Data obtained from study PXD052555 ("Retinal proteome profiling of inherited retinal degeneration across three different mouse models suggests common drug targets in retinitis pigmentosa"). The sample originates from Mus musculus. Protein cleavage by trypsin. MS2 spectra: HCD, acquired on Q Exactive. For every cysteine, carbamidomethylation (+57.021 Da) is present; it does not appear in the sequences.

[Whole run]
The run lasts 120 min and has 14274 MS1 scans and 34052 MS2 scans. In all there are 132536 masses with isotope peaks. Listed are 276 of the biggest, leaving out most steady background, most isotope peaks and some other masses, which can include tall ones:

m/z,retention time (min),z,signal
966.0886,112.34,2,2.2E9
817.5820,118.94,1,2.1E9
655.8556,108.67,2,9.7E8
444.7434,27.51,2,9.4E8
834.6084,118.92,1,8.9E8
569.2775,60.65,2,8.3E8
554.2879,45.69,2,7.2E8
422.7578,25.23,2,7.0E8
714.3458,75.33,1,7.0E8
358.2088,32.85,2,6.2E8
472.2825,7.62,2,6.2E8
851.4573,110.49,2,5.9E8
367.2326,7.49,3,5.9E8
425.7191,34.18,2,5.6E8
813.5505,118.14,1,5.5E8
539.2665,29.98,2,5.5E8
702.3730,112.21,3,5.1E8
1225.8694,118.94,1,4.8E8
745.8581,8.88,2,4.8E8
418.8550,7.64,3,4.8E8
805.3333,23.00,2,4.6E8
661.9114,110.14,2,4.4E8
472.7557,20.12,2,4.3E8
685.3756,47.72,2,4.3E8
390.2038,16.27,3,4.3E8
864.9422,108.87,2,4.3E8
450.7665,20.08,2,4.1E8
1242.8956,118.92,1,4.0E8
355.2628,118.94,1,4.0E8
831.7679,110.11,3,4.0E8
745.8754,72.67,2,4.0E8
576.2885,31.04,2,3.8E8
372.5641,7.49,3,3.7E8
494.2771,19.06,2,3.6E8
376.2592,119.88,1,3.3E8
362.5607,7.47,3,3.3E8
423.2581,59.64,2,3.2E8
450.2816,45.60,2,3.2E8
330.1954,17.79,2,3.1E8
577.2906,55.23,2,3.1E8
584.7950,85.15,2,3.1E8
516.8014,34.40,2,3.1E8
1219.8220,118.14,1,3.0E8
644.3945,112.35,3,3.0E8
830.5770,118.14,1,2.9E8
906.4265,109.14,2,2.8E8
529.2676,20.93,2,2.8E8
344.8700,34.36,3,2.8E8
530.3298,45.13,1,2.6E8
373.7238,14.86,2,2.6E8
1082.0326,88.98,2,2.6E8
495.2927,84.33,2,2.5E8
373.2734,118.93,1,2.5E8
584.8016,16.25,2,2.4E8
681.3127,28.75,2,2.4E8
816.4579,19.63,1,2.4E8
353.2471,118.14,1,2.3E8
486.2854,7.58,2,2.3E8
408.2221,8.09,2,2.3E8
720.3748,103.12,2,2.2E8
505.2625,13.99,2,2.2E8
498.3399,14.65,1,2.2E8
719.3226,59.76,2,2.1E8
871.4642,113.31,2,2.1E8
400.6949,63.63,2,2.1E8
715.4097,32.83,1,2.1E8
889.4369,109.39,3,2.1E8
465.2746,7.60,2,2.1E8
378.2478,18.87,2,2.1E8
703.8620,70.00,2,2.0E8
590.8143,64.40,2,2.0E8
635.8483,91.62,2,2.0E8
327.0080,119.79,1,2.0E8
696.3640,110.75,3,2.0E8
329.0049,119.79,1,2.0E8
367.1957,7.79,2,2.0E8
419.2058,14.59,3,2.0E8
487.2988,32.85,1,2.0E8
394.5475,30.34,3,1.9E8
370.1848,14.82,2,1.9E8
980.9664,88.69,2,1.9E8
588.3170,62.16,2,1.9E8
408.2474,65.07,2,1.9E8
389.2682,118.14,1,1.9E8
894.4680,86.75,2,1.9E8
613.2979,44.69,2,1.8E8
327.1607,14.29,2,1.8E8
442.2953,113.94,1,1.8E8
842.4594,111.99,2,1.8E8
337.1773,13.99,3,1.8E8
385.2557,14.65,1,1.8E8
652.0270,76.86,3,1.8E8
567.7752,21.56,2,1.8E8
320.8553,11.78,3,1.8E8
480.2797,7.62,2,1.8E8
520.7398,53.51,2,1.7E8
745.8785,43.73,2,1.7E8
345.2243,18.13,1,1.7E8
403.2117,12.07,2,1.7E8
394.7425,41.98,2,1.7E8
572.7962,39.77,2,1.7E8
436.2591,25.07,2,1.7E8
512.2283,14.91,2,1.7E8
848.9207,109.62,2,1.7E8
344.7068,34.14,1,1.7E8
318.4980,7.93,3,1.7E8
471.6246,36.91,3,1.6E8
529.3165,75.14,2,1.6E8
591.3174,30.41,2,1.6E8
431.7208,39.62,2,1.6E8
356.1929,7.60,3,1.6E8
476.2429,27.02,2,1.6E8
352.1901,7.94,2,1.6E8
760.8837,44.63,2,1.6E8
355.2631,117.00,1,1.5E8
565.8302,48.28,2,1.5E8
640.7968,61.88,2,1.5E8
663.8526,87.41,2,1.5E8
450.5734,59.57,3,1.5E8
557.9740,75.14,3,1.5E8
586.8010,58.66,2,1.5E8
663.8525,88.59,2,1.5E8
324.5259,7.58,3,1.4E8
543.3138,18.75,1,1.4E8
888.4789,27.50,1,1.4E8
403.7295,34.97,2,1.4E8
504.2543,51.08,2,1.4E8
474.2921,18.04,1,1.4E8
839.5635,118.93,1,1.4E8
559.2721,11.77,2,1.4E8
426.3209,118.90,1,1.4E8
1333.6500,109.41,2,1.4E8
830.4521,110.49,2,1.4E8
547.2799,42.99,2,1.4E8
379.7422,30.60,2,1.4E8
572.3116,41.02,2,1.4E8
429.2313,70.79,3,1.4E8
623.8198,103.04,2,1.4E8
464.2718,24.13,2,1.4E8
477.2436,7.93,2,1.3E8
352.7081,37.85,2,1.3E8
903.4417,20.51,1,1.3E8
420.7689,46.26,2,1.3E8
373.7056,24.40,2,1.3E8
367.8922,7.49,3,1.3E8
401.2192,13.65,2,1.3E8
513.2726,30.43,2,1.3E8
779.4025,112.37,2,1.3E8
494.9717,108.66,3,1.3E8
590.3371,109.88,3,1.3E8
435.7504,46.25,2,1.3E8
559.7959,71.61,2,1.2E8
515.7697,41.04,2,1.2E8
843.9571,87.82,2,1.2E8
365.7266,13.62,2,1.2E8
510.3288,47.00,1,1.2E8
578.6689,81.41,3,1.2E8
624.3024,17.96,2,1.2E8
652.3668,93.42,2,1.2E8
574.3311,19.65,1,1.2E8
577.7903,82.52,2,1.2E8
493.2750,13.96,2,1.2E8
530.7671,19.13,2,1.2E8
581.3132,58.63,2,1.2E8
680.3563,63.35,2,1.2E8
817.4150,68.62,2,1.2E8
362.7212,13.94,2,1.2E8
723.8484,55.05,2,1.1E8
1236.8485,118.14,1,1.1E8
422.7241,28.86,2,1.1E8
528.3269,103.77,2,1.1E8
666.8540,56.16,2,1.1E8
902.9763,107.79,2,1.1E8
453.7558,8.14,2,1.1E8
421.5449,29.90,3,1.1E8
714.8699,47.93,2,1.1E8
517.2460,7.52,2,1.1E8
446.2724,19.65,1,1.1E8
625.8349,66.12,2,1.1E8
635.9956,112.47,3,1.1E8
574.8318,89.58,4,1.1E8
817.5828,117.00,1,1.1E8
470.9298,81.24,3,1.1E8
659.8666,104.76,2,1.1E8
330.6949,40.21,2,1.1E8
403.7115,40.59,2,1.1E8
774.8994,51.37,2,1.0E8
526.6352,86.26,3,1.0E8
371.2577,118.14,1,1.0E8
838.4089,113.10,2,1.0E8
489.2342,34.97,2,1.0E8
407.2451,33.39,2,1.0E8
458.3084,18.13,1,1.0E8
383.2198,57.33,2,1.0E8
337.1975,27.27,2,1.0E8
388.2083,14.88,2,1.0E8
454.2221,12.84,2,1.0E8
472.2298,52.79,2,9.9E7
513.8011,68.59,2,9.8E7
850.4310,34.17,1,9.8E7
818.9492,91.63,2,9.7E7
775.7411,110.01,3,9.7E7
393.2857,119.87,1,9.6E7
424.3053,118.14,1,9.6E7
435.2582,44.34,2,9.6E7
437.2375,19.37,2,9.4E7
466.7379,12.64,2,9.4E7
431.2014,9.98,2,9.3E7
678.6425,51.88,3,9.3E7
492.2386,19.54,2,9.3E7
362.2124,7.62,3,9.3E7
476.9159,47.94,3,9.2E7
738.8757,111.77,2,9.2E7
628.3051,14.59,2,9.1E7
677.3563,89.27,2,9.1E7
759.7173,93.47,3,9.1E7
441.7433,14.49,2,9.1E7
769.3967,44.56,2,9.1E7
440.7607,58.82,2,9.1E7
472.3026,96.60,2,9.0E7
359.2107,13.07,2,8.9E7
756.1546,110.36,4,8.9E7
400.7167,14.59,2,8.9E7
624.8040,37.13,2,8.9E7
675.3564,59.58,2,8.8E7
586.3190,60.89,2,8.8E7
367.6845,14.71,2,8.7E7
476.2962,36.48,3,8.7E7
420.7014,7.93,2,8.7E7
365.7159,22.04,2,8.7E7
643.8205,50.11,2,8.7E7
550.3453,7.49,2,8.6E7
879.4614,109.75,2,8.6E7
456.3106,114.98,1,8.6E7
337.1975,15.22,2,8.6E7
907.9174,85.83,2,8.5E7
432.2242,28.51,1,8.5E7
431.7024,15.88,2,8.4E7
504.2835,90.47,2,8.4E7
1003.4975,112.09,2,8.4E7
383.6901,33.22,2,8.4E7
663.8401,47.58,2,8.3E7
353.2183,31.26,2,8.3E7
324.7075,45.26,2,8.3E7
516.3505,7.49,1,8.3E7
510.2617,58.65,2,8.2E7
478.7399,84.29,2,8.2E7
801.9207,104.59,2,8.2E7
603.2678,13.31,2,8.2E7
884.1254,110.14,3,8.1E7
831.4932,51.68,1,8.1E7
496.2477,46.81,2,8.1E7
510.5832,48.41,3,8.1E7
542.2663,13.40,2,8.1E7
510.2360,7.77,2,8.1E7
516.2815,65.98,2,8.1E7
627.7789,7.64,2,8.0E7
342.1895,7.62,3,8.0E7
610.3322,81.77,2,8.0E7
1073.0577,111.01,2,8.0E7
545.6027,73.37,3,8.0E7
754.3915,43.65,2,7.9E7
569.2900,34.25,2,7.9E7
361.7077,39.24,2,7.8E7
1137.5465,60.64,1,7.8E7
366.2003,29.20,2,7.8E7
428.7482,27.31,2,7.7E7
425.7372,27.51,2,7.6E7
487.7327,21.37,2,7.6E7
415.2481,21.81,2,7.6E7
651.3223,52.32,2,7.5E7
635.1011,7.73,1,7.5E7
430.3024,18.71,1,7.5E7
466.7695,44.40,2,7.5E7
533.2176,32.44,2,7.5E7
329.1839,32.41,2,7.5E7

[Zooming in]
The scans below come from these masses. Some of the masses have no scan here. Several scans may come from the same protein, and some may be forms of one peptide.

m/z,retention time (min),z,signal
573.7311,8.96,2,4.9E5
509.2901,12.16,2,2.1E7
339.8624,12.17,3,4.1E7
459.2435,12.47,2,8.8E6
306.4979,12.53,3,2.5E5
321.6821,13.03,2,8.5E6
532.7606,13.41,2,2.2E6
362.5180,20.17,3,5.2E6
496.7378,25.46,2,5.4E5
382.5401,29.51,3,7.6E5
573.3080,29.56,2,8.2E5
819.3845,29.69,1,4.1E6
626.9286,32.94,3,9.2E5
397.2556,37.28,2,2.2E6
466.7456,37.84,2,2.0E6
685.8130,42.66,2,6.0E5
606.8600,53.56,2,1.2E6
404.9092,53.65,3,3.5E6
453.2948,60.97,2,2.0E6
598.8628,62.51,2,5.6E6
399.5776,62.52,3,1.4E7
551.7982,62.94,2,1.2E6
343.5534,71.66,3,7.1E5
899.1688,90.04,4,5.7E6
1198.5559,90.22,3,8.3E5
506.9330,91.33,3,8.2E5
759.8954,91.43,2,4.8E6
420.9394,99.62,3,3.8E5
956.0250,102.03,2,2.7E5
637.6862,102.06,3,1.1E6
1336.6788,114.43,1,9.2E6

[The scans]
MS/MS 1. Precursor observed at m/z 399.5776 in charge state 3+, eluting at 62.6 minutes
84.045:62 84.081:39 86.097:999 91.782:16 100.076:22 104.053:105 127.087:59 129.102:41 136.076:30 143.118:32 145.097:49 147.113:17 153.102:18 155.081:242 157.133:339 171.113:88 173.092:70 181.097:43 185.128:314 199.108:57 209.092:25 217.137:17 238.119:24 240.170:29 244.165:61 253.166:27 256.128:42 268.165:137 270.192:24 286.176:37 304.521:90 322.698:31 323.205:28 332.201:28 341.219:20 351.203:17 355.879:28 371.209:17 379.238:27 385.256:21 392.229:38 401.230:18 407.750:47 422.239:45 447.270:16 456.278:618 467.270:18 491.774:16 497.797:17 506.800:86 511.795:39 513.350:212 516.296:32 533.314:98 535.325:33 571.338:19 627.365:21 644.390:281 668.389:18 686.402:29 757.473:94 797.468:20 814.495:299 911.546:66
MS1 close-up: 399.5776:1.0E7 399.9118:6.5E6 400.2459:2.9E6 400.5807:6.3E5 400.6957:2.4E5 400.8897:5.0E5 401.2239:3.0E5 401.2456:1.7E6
Best hit: LATPGLMIRPK
How sure: 0.99
Protein: Sodium/potassium-transporting ATPase subunit beta-2 (Atp1b2, P14231)
Peaks accounted for: 84.081 = K-NH3 immonium, 86.097 = L/I immonium, 104.053 = M immonium, 127.087 = internal PG-CO, 129.102 = y_1-H2O, 143.118 = internal GL-CO, 145.097 = internal AT-CO, 147.113 = y_1, 155.081 = internal PG, 157.133 = a_2, 171.113 = internal GL, 173.092 = internal AT, 181.097 = internal TP-H2O, 185.128 = b_2, 199.108 = internal TP, 238.119 = internal TPG-H2O, 244.165 = y_2, 256.128 = internal TPG, 268.165 = b_3-H2O, 270.192 = internal IR, 286.176 = b_3, 304.521 = y_8^3+, 322.698 = y_5^2+, 379.238 = y_6^2+, 401.230 = internal MIR, 407.750 = y_7^2+, 422.239 = b_5-H2O, 456.278 = y_8^2+, 497.797 = y_9-H2O^2+, 506.800 = y_9^2+, 513.350 = y_4, 533.314 = y_10-H2O^2+, 535.325 = b_6-H2O, 627.365 = y_5-NH3, 644.390 = y_5, 668.389 = internal PGLMIR, 757.473 = y_6, 814.495 = y_7, 911.546 = y_8

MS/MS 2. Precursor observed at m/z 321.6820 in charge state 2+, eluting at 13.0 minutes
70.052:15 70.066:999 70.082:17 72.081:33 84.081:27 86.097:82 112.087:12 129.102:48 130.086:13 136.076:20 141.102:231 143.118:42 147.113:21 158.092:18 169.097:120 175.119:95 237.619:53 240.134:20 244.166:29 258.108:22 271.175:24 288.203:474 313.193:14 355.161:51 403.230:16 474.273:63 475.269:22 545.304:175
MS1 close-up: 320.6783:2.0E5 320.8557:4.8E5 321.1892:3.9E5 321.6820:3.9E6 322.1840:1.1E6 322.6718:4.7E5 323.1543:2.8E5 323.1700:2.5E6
Best hit: no confident match

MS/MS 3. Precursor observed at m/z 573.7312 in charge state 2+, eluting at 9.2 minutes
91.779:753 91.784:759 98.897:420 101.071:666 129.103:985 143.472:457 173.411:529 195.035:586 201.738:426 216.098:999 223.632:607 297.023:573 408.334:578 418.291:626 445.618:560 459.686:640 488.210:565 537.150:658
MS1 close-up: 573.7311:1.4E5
Best hit: KGSCPCPPED
How sure: 0.60
Protein: DNA-binding protein SMUBP-2 (Ighmbp2, D3Z5P5), if the peptide is right
Peaks accounted for: no ion series assigned

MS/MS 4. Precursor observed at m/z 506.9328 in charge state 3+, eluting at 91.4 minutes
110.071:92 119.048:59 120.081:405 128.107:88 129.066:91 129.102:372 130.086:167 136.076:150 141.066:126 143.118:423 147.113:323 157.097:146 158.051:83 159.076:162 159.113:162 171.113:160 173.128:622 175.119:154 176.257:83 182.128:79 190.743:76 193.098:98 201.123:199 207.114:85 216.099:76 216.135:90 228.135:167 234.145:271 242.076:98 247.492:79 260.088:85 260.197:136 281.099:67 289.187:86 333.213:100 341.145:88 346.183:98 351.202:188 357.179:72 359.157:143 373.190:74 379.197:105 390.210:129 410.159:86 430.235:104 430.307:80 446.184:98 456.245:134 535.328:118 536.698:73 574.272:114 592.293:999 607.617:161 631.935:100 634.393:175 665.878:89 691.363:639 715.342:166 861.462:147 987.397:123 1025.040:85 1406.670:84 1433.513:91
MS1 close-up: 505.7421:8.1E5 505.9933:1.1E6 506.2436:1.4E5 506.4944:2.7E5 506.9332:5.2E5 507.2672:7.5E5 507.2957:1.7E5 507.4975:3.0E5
Best hit: ADIGVAMGIVGSDVSK
How sure: 0.99
Protein: Sodium/potassium-transporting ATPase subunit alpha-1 (Atp1a1, Q8VDN2)
Peaks accounted for: 129.102 = y_1-H2O, 130.086 = y_1-NH3, 147.113 = y_1, 159.076 = a_2, 216.135 = y_2-H2O, 228.135 = internal GVA, 234.145 = y_2, 242.076 = internal GSD-H2O, 260.088 = internal GSD, 333.213 = y_3, 346.183 = y_7^2+, 357.179 = b_4, 359.157 = internal VGSD, 373.190 = internal AMGI, 430.235 = y_4-H2O, 456.245 = b_5, 592.293 = y_6, 691.363 = y_7, 715.342 = b_8, 861.462 = y_9

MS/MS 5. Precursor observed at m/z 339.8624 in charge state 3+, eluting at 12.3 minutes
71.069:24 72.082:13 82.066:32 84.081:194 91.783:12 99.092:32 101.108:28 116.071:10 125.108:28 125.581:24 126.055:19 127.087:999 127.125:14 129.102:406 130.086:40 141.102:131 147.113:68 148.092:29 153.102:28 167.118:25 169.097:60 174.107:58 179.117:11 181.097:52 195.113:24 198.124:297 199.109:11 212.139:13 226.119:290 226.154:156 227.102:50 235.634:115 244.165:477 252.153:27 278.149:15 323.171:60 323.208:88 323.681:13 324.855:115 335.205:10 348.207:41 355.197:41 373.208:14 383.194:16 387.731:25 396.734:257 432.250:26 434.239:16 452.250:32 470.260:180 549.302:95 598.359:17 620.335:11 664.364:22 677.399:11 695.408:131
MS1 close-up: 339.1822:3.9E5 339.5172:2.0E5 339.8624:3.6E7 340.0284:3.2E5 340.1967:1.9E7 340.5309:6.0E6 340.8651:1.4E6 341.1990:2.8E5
Best hit: QPKKSSQSK
How sure: 0.45
Other contenders: KGEKAATSPK at M+1 (prob. 0.05)
Another sequence also explains some of the peaks.
Protein: SPATA31 subfamily H member 1 (Spata31h1, A0A1W2P6U8), if the peptide is right
Peaks accounted for (first sequence): 84.081 = K-NH3 immonium, 101.108 = K immonium, 129.102 = y_1-H2O, 130.086 = y_1-NH3, 147.113 = y_1, 169.097 = b_3-NH3^2+, 198.124 = a_2, 226.119 = b_2, 323.681 = y_6-H2O^2+, 387.731 = y_7-H2O^2+, 396.734 = y_7^2+, 664.364 = y_6

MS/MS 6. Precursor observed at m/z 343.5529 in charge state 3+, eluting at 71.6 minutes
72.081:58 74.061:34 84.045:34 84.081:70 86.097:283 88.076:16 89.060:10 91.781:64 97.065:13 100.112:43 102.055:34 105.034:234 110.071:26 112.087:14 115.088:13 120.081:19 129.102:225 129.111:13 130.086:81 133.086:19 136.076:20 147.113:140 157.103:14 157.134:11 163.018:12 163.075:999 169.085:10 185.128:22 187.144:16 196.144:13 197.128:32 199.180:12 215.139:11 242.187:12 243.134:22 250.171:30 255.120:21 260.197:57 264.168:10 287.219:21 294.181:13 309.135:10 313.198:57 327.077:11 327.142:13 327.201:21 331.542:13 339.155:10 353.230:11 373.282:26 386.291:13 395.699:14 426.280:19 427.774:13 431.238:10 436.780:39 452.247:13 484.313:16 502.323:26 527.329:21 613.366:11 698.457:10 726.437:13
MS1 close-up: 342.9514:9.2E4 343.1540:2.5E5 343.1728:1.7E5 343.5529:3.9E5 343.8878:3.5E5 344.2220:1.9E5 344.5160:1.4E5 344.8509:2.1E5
Best hit: GVRLTELLK
How sure: 0.99
Protein: ATP synthase F(1) complex subunit alpha, mitochondrial (Atp5f1a, Q03265)
Peaks accounted for: 72.081 = V immonium, 74.061 = y_1^2+, 84.045 = E-H2O immonium, 84.081 = K-NH3 immonium, 86.097 = L/I immonium, 102.055 = E immonium, 112.087 = R-NH3 immonium, 129.102 = a_2, 130.086 = y_1-NH3, 147.113 = y_1, 157.103 = b_3^2+, 187.144 = y_3^2+, 242.187 = y_2-H2O, 260.197 = y_2, 264.168 = b_5^2+, 313.198 = b_3, 373.282 = y_3, 426.280 = b_4, 427.774 = y_7-H2O^2+, 436.780 = y_7^2+, 484.313 = y_4-H2O, 502.323 = y_4, 527.329 = b_5

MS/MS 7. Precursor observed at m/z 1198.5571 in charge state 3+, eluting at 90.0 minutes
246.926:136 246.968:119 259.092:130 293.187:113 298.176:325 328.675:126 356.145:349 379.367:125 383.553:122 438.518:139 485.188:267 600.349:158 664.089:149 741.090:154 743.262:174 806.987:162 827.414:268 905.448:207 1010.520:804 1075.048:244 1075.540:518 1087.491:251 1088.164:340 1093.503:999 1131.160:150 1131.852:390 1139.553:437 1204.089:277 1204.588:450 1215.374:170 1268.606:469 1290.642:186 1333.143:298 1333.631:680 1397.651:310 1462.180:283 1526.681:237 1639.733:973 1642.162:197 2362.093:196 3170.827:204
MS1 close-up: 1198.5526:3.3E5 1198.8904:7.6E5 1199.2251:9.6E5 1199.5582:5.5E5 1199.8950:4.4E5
Best hit: TTIPEEEEEEEEEPIGVAVEEERFHQQGAPR
How sure: 0.90
Protein: Lamin-B1 (Lmnb1, P14733)
Peaks accounted for: 259.092 = internal EE, 298.176 = b_3-H2O, 328.675 = y_6^2+, 356.145 = internal PEE, 485.188 = internal PEEE, 827.414 = y_14^2+, 905.448 = y_16^2+, 1010.520 = y_18^2+, 1075.048 = y_19^2+, 1093.503 = y_28^3+, 1139.553 = y_20^2+, 1204.089 = y_21^2+, 1204.588 = y_21^2+ isotope, 1268.606 = y_22^2+, 1333.143 = y_23^2+, 1397.651 = y_24^2+, 1462.180 = y_25^2+, 1526.681 = y_26^2+, 1639.733 = y_28^2+

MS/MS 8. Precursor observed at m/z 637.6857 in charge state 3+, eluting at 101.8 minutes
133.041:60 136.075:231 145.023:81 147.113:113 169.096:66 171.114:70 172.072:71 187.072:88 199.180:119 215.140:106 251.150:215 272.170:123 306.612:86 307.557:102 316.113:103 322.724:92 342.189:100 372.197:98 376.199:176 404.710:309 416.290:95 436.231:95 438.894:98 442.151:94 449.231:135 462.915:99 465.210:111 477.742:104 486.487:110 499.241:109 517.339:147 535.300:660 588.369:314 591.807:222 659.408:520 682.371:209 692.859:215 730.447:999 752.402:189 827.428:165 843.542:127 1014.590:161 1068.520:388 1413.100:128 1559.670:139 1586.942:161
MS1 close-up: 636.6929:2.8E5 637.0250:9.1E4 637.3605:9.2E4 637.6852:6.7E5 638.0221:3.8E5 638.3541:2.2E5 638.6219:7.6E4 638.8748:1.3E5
Best hit: HLGGAVFSGAGNIAAATGLVK
How sure: 0.99
Protein: Beta-synuclein (Sncb, Q91ZZ3)
Peaks accounted for: 147.113 = y_1, 171.114 = internal LG, 172.072 = internal GN, 251.150 = b_2, 376.199 = b_8-H2O^2+, 404.710 = b_9-H2O^2+, 416.290 = y_4, 436.231 = b_5, 449.231 = b_10^2+, 477.742 = b_11^2+, 517.339 = y_5, 535.300 = b_6, 588.369 = y_6, 659.408 = y_7, 682.371 = b_7, 730.447 = y_8, 843.542 = y_9, 1014.590 = y_11, 1068.520 = b_12

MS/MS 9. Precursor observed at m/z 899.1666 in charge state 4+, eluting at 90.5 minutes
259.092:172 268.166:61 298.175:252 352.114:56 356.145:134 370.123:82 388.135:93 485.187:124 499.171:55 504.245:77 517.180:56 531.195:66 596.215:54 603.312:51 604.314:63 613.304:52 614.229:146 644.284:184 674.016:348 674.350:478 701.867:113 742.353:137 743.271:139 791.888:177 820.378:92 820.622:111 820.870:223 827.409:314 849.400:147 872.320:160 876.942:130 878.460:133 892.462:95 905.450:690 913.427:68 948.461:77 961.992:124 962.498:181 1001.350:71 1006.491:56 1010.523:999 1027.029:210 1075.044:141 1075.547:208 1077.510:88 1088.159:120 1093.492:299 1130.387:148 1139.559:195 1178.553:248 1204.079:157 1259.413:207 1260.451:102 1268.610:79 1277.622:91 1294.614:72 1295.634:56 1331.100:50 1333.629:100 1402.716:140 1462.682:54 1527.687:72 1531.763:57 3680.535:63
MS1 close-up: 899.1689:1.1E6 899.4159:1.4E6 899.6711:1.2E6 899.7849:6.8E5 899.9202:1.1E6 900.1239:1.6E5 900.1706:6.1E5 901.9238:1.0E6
The same neutral mass as scan 7, in a different charge state. The peaks in common include scan 7's y_14^2+, y_16^2+, y_18^2+, y_19^2+, y_20^2+, y_21^2+, y_22^2+ and y_28^3+.
Best hit: TTIPEEEEEEEEEPIGVAVEEERFHQQGAPR
How sure: 0.90
Protein: Lamin-B1 (Lmnb1, P14733)
Peaks accounted for: 259.092 = internal EE, 268.166 = internal PIG, 298.175 = b_3-H2O, 356.145 = internal PEE, 370.123 = internal EEE-H2O, 388.135 = internal EEE, 485.187 = internal PEEE, 517.180 = internal EEEE, 613.304 = y_10^2+, 614.229 = internal PEEEE, 674.016 = y_18^3+, 674.350 = y_18^3+ isotope, 742.353 = y_12^2+, 743.271 = internal PEEEEE, 791.888 = y_13^2+, 827.409 = y_14^2+, 876.942 = y_15^2+, 905.450 = y_16^2+, 961.992 = y_17^2+, 962.498 = y_17^2+ isotope, 1010.523 = y_18^2+, 1075.044 = y_19^2+, 1075.547 = y_19^2+ isotope, 1093.492 = y_28^3+, 1139.559 = y_20^2+, 1204.079 = y_21^2+, 1268.610 = y_22^2+

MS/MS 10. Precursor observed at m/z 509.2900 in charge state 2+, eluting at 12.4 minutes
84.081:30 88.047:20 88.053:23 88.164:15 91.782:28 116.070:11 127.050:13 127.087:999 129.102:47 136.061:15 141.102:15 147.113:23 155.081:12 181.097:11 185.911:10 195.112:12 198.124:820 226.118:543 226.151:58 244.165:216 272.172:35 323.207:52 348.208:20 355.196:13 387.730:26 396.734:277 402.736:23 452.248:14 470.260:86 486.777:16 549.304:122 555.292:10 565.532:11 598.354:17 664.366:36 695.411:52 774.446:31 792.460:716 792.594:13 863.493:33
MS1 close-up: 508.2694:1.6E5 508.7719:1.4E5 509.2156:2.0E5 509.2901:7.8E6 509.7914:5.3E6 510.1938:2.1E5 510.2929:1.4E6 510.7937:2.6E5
Best hit: QPKKSSQSK
How sure: 0.60
Protein: SPATA31 subfamily H member 1 (Spata31h1, A0A1W2P6U8), if the peptide is right
Peaks accounted for: 84.081 = K-NH3 immonium, 129.102 = y_1-H2O, 147.113 = y_1, 198.124 = a_2, 226.118 = b_2, 387.730 = y_7-H2O^2+, 396.734 = y_7^2+, 664.366 = y_6, 774.446 = y_7-H2O, 792.460 = y_7

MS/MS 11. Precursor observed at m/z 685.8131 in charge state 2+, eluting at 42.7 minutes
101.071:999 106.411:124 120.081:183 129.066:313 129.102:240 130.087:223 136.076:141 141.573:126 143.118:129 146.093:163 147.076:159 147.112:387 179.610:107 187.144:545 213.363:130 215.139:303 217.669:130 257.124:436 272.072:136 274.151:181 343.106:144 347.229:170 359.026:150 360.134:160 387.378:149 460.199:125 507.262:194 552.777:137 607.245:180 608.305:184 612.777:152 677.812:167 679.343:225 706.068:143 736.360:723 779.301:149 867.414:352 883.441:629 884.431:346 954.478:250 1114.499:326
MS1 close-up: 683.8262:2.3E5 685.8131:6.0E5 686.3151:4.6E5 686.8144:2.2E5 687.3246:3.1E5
Best hit: GAQCAFGATCTVK
How sure: 0.99
Protein: Agrin (Agrn, A2ASQ1)
Peaks accounted for: 101.071 = a_2, 120.081 = F immonium, 129.066 = b_2, 129.102 = y_1-H2O, 130.087 = y_1-NH3, 147.112 = y_1, 257.124 = b_3, 347.229 = y_3, 360.134 = internal AQC, 507.262 = y_4, 608.305 = y_5, 612.777 = y_11-H2O^2+, 679.343 = y_6, 736.360 = y_7, 883.441 = y_8, 954.478 = y_9, 1114.499 = y_10

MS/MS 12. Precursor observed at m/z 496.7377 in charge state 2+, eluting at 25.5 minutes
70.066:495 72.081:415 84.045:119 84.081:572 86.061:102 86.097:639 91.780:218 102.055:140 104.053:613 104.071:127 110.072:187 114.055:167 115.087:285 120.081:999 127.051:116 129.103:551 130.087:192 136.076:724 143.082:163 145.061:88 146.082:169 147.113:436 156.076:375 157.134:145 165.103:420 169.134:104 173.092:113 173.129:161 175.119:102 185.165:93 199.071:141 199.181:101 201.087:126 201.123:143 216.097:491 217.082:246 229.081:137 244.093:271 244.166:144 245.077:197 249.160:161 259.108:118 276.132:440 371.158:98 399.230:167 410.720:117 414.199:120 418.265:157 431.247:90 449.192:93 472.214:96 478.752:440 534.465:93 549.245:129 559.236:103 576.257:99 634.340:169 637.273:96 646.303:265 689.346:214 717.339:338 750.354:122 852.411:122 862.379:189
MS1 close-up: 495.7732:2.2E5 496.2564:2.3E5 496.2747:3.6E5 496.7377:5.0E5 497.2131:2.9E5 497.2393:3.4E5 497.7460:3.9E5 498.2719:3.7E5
Best hit: FQAPSGEEK
How sure: 0.98
Protein: Pleckstrin homology domain-containing family O member 2 (Plekho2, Q8K124)
Peaks accounted for: 70.066 = P immonium, 84.045 = E-H2O immonium, 84.081 = K-NH3 immonium, 102.055 = E immonium, 120.081 = F immonium, 129.103 = y_1-H2O, 130.087 = y_1-NH3, 147.113 = y_1, 259.108 = b_2-NH3, 276.132 = b_2, 371.158 = internal PSGE, 414.199 = y_8-H2O^2+, 549.245 = y_5, 646.303 = y_6, 717.339 = y_7

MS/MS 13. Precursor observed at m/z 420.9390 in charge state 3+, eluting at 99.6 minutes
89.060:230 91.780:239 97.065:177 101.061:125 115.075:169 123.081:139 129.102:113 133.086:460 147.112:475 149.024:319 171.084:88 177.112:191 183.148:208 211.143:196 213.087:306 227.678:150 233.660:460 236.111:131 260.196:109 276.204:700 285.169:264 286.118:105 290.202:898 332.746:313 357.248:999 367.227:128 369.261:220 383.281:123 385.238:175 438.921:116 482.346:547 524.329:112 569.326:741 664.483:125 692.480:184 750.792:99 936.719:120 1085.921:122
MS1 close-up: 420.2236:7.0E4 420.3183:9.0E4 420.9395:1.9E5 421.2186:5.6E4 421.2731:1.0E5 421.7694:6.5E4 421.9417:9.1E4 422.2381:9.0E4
Best hit: VLRLPLPDPLK
How sure: 0.99
Protein: Protein-L-isoaspartate O-methyltransferase domain-containing protein 2 (Pcmtd2, Q8BHD8)
Peaks accounted for: 129.102 = y_1-H2O, 147.112 = y_1, 183.148 = internal LP-CO, 211.143 = internal LP, 213.087 = internal PD, 260.196 = y_2, 285.169 = y_5^2+, 290.202 = b_5^2+, 357.248 = y_3, 369.261 = b_3, 482.346 = b_4, 569.326 = y_5, 664.483 = a_6, 692.480 = b_6

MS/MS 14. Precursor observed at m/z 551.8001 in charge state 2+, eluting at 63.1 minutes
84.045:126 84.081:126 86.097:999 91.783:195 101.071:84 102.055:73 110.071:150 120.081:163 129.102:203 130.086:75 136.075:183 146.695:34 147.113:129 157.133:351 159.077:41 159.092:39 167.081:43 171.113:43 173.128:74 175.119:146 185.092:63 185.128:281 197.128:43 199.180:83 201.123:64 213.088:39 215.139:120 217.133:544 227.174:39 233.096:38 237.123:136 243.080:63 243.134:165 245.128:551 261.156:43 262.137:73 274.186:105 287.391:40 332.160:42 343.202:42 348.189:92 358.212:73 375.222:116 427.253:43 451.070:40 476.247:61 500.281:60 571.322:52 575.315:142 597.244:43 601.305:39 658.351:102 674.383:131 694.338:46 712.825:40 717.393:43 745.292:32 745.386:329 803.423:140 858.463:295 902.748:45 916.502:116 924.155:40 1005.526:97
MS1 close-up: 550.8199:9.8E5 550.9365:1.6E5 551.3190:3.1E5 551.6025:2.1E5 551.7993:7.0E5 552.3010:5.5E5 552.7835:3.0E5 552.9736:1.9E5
Best hit: PFLSSAPEVR
How sure: 0.99
Protein: Protein phosphatase 1H (Ppm1h, Q3UYC0)
Peaks accounted for: 84.045 = E-H2O immonium, 86.097 = L/I immonium, 102.055 = E immonium, 120.081 = F immonium, 159.077 = internal SA, 173.128 = internal LS-CO, 175.119 = y_1, 201.123 = internal LS, 217.133 = a_2, 245.128 = b_2, 274.186 = y_2, 348.189 = internal FLS, 358.212 = b_3, 500.281 = y_4, 571.322 = y_5, 658.351 = y_6, 745.386 = y_7, 858.463 = y_8, 1005.526 = y_9

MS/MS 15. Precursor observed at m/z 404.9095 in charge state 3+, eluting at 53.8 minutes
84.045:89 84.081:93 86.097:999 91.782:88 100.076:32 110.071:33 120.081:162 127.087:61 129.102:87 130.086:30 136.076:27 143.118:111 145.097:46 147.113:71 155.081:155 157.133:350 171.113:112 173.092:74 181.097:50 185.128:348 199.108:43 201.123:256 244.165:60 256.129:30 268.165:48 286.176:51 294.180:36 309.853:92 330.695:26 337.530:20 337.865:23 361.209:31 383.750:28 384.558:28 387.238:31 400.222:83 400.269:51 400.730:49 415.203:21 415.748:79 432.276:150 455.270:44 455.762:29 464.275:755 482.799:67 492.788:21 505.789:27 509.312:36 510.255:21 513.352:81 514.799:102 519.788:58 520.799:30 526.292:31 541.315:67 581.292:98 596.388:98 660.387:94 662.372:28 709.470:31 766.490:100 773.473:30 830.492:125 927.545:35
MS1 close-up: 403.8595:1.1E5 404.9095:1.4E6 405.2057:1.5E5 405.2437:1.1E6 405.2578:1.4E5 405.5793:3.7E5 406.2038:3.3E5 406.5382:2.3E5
Relative to scan 1, this peptide measures about 16.00 Da heavier. Shared peaks include that scan's b_2, b_3, y_1, y_2 and y_4. Moved by the same mass, divided by the ion's charge: that scan's y_5 to 660.387, y_5^2+ to 330.695, y_6 to 773.473, y_6^2+ to 387.238, y_7 to 830.492.
Best hit: LATPGLM[Oxidation]IRPK
How sure: 0.99
Protein: Sodium/potassium-transporting ATPase subunit beta-2 (Atp1b2, P14231)
Peaks accounted for: 84.081 = K-NH3 immonium, 86.097 = L/I immonium, 127.087 = internal PG-CO, 129.102 = y_1-H2O, 130.086 = y_1-NH3, 143.118 = internal GL-CO, 145.097 = internal AT-CO, 147.113 = y_1, 155.081 = internal PG, 157.133 = a_2, 171.113 = internal GL, 173.092 = internal AT, 181.097 = internal TP-H2O, 185.128 = b_2, 199.108 = internal TP, 244.165 = y_2, 256.129 = internal TPG, 268.165 = b_3-H2O, 286.176 = b_3, 309.853 = y_8^3+, 330.695 = y_5^2+, 383.750 = y_7-CH4SO^2+, 387.238 = y_6^2+, 400.269 = y_3, 415.203 = internal PGLM[Oxidation], 415.748 = y_7^2+, 432.276 = y_8-CH4SO^2+, 455.762 = y_8-NH3^2+, 464.275 = y_8^2+, 482.799 = y_9-CH4SO^2+, 505.789 = y_9-H2O^2+, 513.352 = y_4, 514.799 = y_9^2+, 541.315 = y_10-H2O^2+, 596.388 = y_5-CH4SO, 660.387 = y_5, 709.470 = y_6-CH4SO, 766.490 = y_7-CH4SO, 773.473 = y_6, 830.492 = y_7, 927.545 = y_8

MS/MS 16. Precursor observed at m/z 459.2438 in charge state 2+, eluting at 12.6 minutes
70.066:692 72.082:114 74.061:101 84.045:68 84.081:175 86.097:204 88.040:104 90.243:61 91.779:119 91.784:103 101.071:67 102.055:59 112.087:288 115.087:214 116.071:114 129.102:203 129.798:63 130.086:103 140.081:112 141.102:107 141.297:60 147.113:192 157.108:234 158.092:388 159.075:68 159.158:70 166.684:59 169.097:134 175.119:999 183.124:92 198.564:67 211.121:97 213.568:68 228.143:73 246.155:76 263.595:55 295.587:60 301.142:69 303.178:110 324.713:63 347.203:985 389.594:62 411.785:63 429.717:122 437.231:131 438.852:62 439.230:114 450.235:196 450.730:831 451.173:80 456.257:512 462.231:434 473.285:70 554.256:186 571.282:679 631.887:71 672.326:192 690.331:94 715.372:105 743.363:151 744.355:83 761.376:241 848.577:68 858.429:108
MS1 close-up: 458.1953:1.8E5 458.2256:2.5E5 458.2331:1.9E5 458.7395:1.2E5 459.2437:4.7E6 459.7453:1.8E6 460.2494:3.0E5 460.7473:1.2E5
Best hit: RALDDTAR
How sure: 0.99
Protein: Lamin-B1 (Lmnb1, P14733)
Peaks accounted for: 74.061 = T immonium, 86.097 = L/I immonium, 88.040 = D immonium, 112.087 = R-NH3 immonium, 157.108 = y_1-H2O, 158.092 = y_1-NH3, 175.119 = y_1, 211.121 = b_2-NH3, 228.143 = b_2, 246.155 = y_2, 347.203 = y_3, 439.230 = b_4-NH3, 450.235 = precursor-H2O^2+, 450.730 = precursor-NH3^2+, 456.257 = b_4, 462.231 = y_4, 554.256 = b_5-NH3, 571.282 = b_5, 672.326 = b_6, 690.331 = y_6, 715.372 = a_7, 743.363 = b_7, 744.355 = y_7-NH3, 761.376 = y_7

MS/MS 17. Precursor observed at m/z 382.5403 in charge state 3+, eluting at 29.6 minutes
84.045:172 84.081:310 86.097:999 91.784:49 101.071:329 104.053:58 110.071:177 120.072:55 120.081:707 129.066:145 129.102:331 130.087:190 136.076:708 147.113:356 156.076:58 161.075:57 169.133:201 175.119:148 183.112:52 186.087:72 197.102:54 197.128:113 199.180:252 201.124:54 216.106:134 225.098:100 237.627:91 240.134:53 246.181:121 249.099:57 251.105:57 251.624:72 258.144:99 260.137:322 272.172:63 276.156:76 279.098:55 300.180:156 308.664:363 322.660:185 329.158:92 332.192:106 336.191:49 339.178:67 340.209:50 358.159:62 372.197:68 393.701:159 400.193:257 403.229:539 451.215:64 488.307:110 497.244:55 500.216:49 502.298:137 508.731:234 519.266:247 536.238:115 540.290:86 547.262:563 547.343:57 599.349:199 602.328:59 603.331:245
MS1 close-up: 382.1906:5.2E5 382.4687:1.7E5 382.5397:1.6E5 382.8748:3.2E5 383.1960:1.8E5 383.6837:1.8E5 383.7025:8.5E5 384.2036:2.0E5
Best hit: GRDAFPVAGQK
How sure: 0.99
Protein: UV excision repair protein RAD23 homolog A (Rad23a, P54726)
Peaks accounted for: 84.045 = Q-NH3 immonium, 84.081 = K-NH3 immonium, 101.071 = Q immonium, 120.081 = F immonium, 129.102 = y_1-H2O, 130.087 = y_1-NH3, 147.113 = y_1, 156.076 = b_3-H2O^2+, 197.102 = b_2-NH3, 258.144 = y_2-NH3, 300.180 = y_6^2+, 322.660 = b_6^2+, 329.158 = b_3, 332.192 = y_3, 372.197 = b_7^2+, 400.193 = b_4, 403.229 = y_4, 502.298 = y_5, 519.266 = a_5, 547.262 = b_5, 599.349 = y_6

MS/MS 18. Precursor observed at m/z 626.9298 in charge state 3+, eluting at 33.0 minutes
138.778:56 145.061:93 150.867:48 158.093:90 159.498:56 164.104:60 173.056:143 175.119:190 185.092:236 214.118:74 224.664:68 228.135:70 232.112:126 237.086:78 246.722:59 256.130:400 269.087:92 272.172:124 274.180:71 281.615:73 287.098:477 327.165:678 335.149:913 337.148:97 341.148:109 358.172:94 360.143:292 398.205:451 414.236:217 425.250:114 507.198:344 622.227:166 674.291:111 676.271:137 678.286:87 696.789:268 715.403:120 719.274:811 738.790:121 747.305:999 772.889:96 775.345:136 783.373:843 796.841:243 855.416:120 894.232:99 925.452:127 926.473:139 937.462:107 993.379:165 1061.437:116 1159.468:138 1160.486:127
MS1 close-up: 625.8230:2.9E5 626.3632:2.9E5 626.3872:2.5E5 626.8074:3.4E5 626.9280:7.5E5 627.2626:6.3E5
Best hit: DGNVTCEREVPDGDCR
How sure: 0.99
Protein: Fascin (Fscn1, Q61553)
Peaks accounted for: 145.061 = a_2, 158.093 = y_1-NH3, 173.056 = b_2, 175.119 = y_1, 214.118 = internal NV, 269.087 = b_3-H2O, 287.098 = b_3, 335.149 = y_2, 360.143 = y_6^2+, 507.198 = y_4, 622.227 = y_5, 678.286 = b_12-NH3^2+, 696.789 = y_11^2+, 719.274 = y_6, 738.790 = y_12-NH3^2+, 747.305 = y_12^2+, 796.841 = y_13^2+, 1061.437 = b_9, 1160.486 = b_10

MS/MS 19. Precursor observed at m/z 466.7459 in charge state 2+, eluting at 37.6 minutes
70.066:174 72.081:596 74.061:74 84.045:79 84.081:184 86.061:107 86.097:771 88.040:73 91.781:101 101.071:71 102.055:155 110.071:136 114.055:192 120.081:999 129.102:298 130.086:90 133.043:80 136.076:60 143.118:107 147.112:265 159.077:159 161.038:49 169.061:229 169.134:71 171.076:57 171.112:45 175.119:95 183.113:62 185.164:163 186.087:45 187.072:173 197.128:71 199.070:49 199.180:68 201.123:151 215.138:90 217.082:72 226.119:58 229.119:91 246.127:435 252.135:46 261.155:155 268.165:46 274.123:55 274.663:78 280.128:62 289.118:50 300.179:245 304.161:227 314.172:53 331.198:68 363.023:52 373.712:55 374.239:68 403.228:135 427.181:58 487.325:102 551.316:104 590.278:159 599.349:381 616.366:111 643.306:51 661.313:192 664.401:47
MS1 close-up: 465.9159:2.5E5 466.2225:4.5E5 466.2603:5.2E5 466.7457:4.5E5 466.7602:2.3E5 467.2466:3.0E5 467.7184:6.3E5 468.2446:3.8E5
Against scan 17, the neutral mass is about 213.12 Da lighter. The peaks in common include that scan's y_1, y_4, y_6 and y_6^2+. Shifted by that mass: that scan's b_4 to 187.072 (b_2 here).
Best hit: DAFPVAGQK
How sure: 0.98
Protein: UV excision repair protein RAD23 homolog A (Rad23a, P54726) (or a close relative)
Peaks accounted for: 70.066 = P immonium, 72.081 = V immonium, 84.045 = Q-NH3 immonium, 84.081 = K-NH3 immonium, 88.040 = a_1, 101.071 = Q immonium, 120.081 = F immonium, 129.102 = y_1-H2O, 130.086 = y_1-NH3, 147.112 = y_1, 159.077 = a_2, 169.061 = b_2-H2O, 187.072 = b_2, 268.165 = internal PVA, 300.179 = y_6^2+, 373.712 = y_7^2+, 403.228 = y_4, 599.349 = y_6

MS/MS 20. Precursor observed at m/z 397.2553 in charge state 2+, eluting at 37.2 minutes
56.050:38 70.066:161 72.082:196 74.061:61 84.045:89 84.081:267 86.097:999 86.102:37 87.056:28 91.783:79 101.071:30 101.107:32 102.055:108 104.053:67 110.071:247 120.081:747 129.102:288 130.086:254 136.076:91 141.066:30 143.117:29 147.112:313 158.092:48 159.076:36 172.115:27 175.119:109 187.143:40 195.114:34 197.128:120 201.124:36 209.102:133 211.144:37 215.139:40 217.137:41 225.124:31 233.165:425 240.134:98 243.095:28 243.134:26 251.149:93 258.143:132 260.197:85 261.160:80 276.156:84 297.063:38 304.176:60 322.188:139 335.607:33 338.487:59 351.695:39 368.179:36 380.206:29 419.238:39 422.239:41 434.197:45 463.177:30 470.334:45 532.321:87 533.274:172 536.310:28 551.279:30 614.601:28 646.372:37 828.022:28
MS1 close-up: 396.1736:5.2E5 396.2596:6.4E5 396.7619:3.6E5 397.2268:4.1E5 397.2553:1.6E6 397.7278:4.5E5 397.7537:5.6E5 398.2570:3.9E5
Best hit: none found

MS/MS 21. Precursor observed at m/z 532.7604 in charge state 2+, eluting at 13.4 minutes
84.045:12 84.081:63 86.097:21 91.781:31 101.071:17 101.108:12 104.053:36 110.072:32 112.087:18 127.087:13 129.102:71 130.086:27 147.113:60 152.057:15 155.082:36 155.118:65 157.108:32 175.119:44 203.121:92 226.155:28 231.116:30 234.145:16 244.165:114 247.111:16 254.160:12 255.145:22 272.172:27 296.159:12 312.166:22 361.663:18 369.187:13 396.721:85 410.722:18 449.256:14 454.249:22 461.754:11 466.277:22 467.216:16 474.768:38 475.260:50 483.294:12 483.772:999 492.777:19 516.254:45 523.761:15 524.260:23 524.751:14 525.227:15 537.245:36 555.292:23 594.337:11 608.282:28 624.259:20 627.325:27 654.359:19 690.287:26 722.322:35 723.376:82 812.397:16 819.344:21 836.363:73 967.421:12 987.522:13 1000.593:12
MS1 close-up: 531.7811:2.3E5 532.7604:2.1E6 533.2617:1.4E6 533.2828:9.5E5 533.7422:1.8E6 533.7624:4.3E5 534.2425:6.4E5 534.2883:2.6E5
Best hit: not identified

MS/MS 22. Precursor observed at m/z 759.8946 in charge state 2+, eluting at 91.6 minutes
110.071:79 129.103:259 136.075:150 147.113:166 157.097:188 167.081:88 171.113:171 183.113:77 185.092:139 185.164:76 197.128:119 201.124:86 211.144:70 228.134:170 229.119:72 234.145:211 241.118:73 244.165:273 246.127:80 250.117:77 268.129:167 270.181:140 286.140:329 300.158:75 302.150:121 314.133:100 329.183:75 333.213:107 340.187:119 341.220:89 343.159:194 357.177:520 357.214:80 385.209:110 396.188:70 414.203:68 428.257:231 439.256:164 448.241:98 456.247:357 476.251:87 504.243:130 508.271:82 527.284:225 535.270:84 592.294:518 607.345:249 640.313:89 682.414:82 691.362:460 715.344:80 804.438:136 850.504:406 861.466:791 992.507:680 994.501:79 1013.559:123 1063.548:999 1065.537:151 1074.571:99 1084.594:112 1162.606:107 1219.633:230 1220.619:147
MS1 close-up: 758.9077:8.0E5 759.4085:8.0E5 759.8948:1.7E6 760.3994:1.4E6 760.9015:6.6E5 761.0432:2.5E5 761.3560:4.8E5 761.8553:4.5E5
Same neutral mass as scan 4, at another charge and at about the same time. The peaks in common include scan 4's b_5, b_8, y_1, y_2, y_3, y_6, y_7 and y_9.
Best hit: ADIGVAMGIVGSDVSK
How sure: 0.99
Protein: Sodium/potassium-transporting ATPase subunit alpha-1 (Atp1a1, Q8VDN2)
Peaks accounted for: 129.103 = y_1-H2O, 147.113 = y_1, 157.097 = internal GV, 171.113 = internal IG, 201.124 = internal DI-CO, 228.134 = internal GVA, 229.119 = internal DI, 234.145 = y_2, 270.181 = internal IGV, 286.140 = internal DIG, 300.158 = b_3, 329.183 = a_4, 333.213 = y_3, 341.220 = internal IGVA, 357.177 = b_4, 357.214 = internal IVGS, 385.209 = internal DIGV, 448.241 = y_4, 456.247 = b_5, 527.284 = b_6, 535.270 = y_5, 592.294 = y_6, 640.313 = b_7-H2O, 691.362 = y_7, 715.344 = b_8, 804.438 = y_8, 861.466 = y_9, 992.507 = y_10, 1063.548 = y_11, 1162.606 = y_12, 1219.633 = y_13

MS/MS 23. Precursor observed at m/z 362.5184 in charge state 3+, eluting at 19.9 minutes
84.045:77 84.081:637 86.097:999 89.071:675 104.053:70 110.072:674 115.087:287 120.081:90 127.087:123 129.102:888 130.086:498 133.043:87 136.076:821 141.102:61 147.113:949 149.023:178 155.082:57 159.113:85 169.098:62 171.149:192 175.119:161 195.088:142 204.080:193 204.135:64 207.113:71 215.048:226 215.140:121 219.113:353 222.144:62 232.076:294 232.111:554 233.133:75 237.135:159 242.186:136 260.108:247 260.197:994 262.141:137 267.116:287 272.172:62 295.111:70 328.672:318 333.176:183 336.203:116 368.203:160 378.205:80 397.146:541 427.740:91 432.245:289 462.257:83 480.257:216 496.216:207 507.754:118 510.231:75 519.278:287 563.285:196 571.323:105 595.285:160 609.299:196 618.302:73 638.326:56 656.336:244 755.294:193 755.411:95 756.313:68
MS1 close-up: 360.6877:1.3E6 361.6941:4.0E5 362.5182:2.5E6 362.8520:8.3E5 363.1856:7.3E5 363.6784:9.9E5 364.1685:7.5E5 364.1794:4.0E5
Best hit: ACVVHGSDLK
How sure: 0.99
Protein: Sodium/potassium-transporting ATPase subunit alpha-1 (Atp1a1, Q8VDN2) (or a close relative)
Peaks accounted for: 84.081 = K-NH3 immonium, 86.097 = L/I immonium, 110.072 = H immonium, 129.102 = y_1-H2O, 130.086 = y_1-NH3, 133.043 = C(cam) immonium, 147.113 = y_1, 204.080 = a_2, 232.076 = b_2, 242.186 = y_2-H2O, 260.197 = y_2, 328.672 = y_6^2+, 336.203 = internal VVH, 378.205 = y_7^2+, 397.146 = internal HGSD, 427.740 = y_8^2+, 462.257 = y_4, 507.754 = y_9^2+, 519.278 = y_5, 638.326 = y_6-H2O, 656.336 = y_6, 755.411 = y_7

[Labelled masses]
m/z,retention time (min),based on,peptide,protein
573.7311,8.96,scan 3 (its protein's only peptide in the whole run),KGSCPCPPED (uncertain),"Ighmbp2, if the peptide is right (rests on one peptide)"
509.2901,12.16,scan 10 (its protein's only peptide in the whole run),QPKKSSQSK (uncertain),"Spata31h1, if the peptide is right (rests on one peptide)"
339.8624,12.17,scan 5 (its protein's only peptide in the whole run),QPKKSSQSK (only a guess),"Spata31h1, if the peptide is right (rests on one peptide)"
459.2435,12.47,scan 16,RALDDTAR,Lmnb1
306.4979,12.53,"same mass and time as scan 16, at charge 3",RALDDTAR,Lmnb1
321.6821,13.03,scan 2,no label,-
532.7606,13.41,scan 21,no label,-
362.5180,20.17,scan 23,ACVVHGSDLK,Atp1a1 (or a close relative)
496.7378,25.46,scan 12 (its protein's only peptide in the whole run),FQAPSGEEK,Plekho2 (rests on one peptide)
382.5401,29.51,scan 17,GRDAFPVAGQK,Rad23a
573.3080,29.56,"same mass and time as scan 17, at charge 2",GRDAFPVAGQK,Rad23a
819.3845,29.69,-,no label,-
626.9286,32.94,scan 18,DGNVTCEREVPDGDCR,Fscn1
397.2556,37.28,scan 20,no label,-
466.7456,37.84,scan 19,DAFPVAGQK,Rad23a (or a close relative)
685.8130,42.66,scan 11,GAQCAFGATCTVK,Agrn
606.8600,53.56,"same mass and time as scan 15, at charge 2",LATPGLM[Oxidation]IRPK,Atp1b2
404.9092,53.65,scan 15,LATPGLM[Oxidation]IRPK,Atp1b2
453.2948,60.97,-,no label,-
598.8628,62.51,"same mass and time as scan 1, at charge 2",LATPGLMIRPK,Atp1b2
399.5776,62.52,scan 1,LATPGLMIRPK,Atp1b2
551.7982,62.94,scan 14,PFLSSAPEVR,Ppm1h
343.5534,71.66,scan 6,GVRLTELLK,Atp5f1a
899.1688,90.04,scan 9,TTIPEEEEEEEEEPIGVAVEEERFHQQGAPR,Lmnb1
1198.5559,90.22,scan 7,TTIPEEEEEEEEEPIGVAVEEERFHQQGAPR,Lmnb1
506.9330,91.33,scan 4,ADIGVAMGIVGSDVSK,Atp1a1
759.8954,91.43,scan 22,ADIGVAMGIVGSDVSK,Atp1a1
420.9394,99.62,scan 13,VLRLPLPDPLK,Pcmtd2
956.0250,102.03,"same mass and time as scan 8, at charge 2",HLGGAVFSGAGNIAAATGLVK,Sncb
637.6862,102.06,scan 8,HLGGAVFSGAGNIAAATGLVK,Sncb
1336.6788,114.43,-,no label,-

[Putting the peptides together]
- Scans 4, 22 and 23: 2 peptides of Sodium/potassium-transporting ATPase subunit alpha-1 (Atp1a1, Q8VDN2). These scans cover residues 662-671 and 728-743 of its 1023 residues. 1 of the peptides could also come from a close relative.
- Scans 7, 9 and 16: 2 peptides of Lamin-B1 (Lmnb1, P14733). These scans cover residues 92-99 and 549-579 of its 588 residues.
- Scans 17 and 19: 2 peptides of UV excision repair protein RAD23 homolog A (Rad23a, P54726). These scans cover residues 37-47 of its 363 residues. 1 of the peptides could also come from a close relative.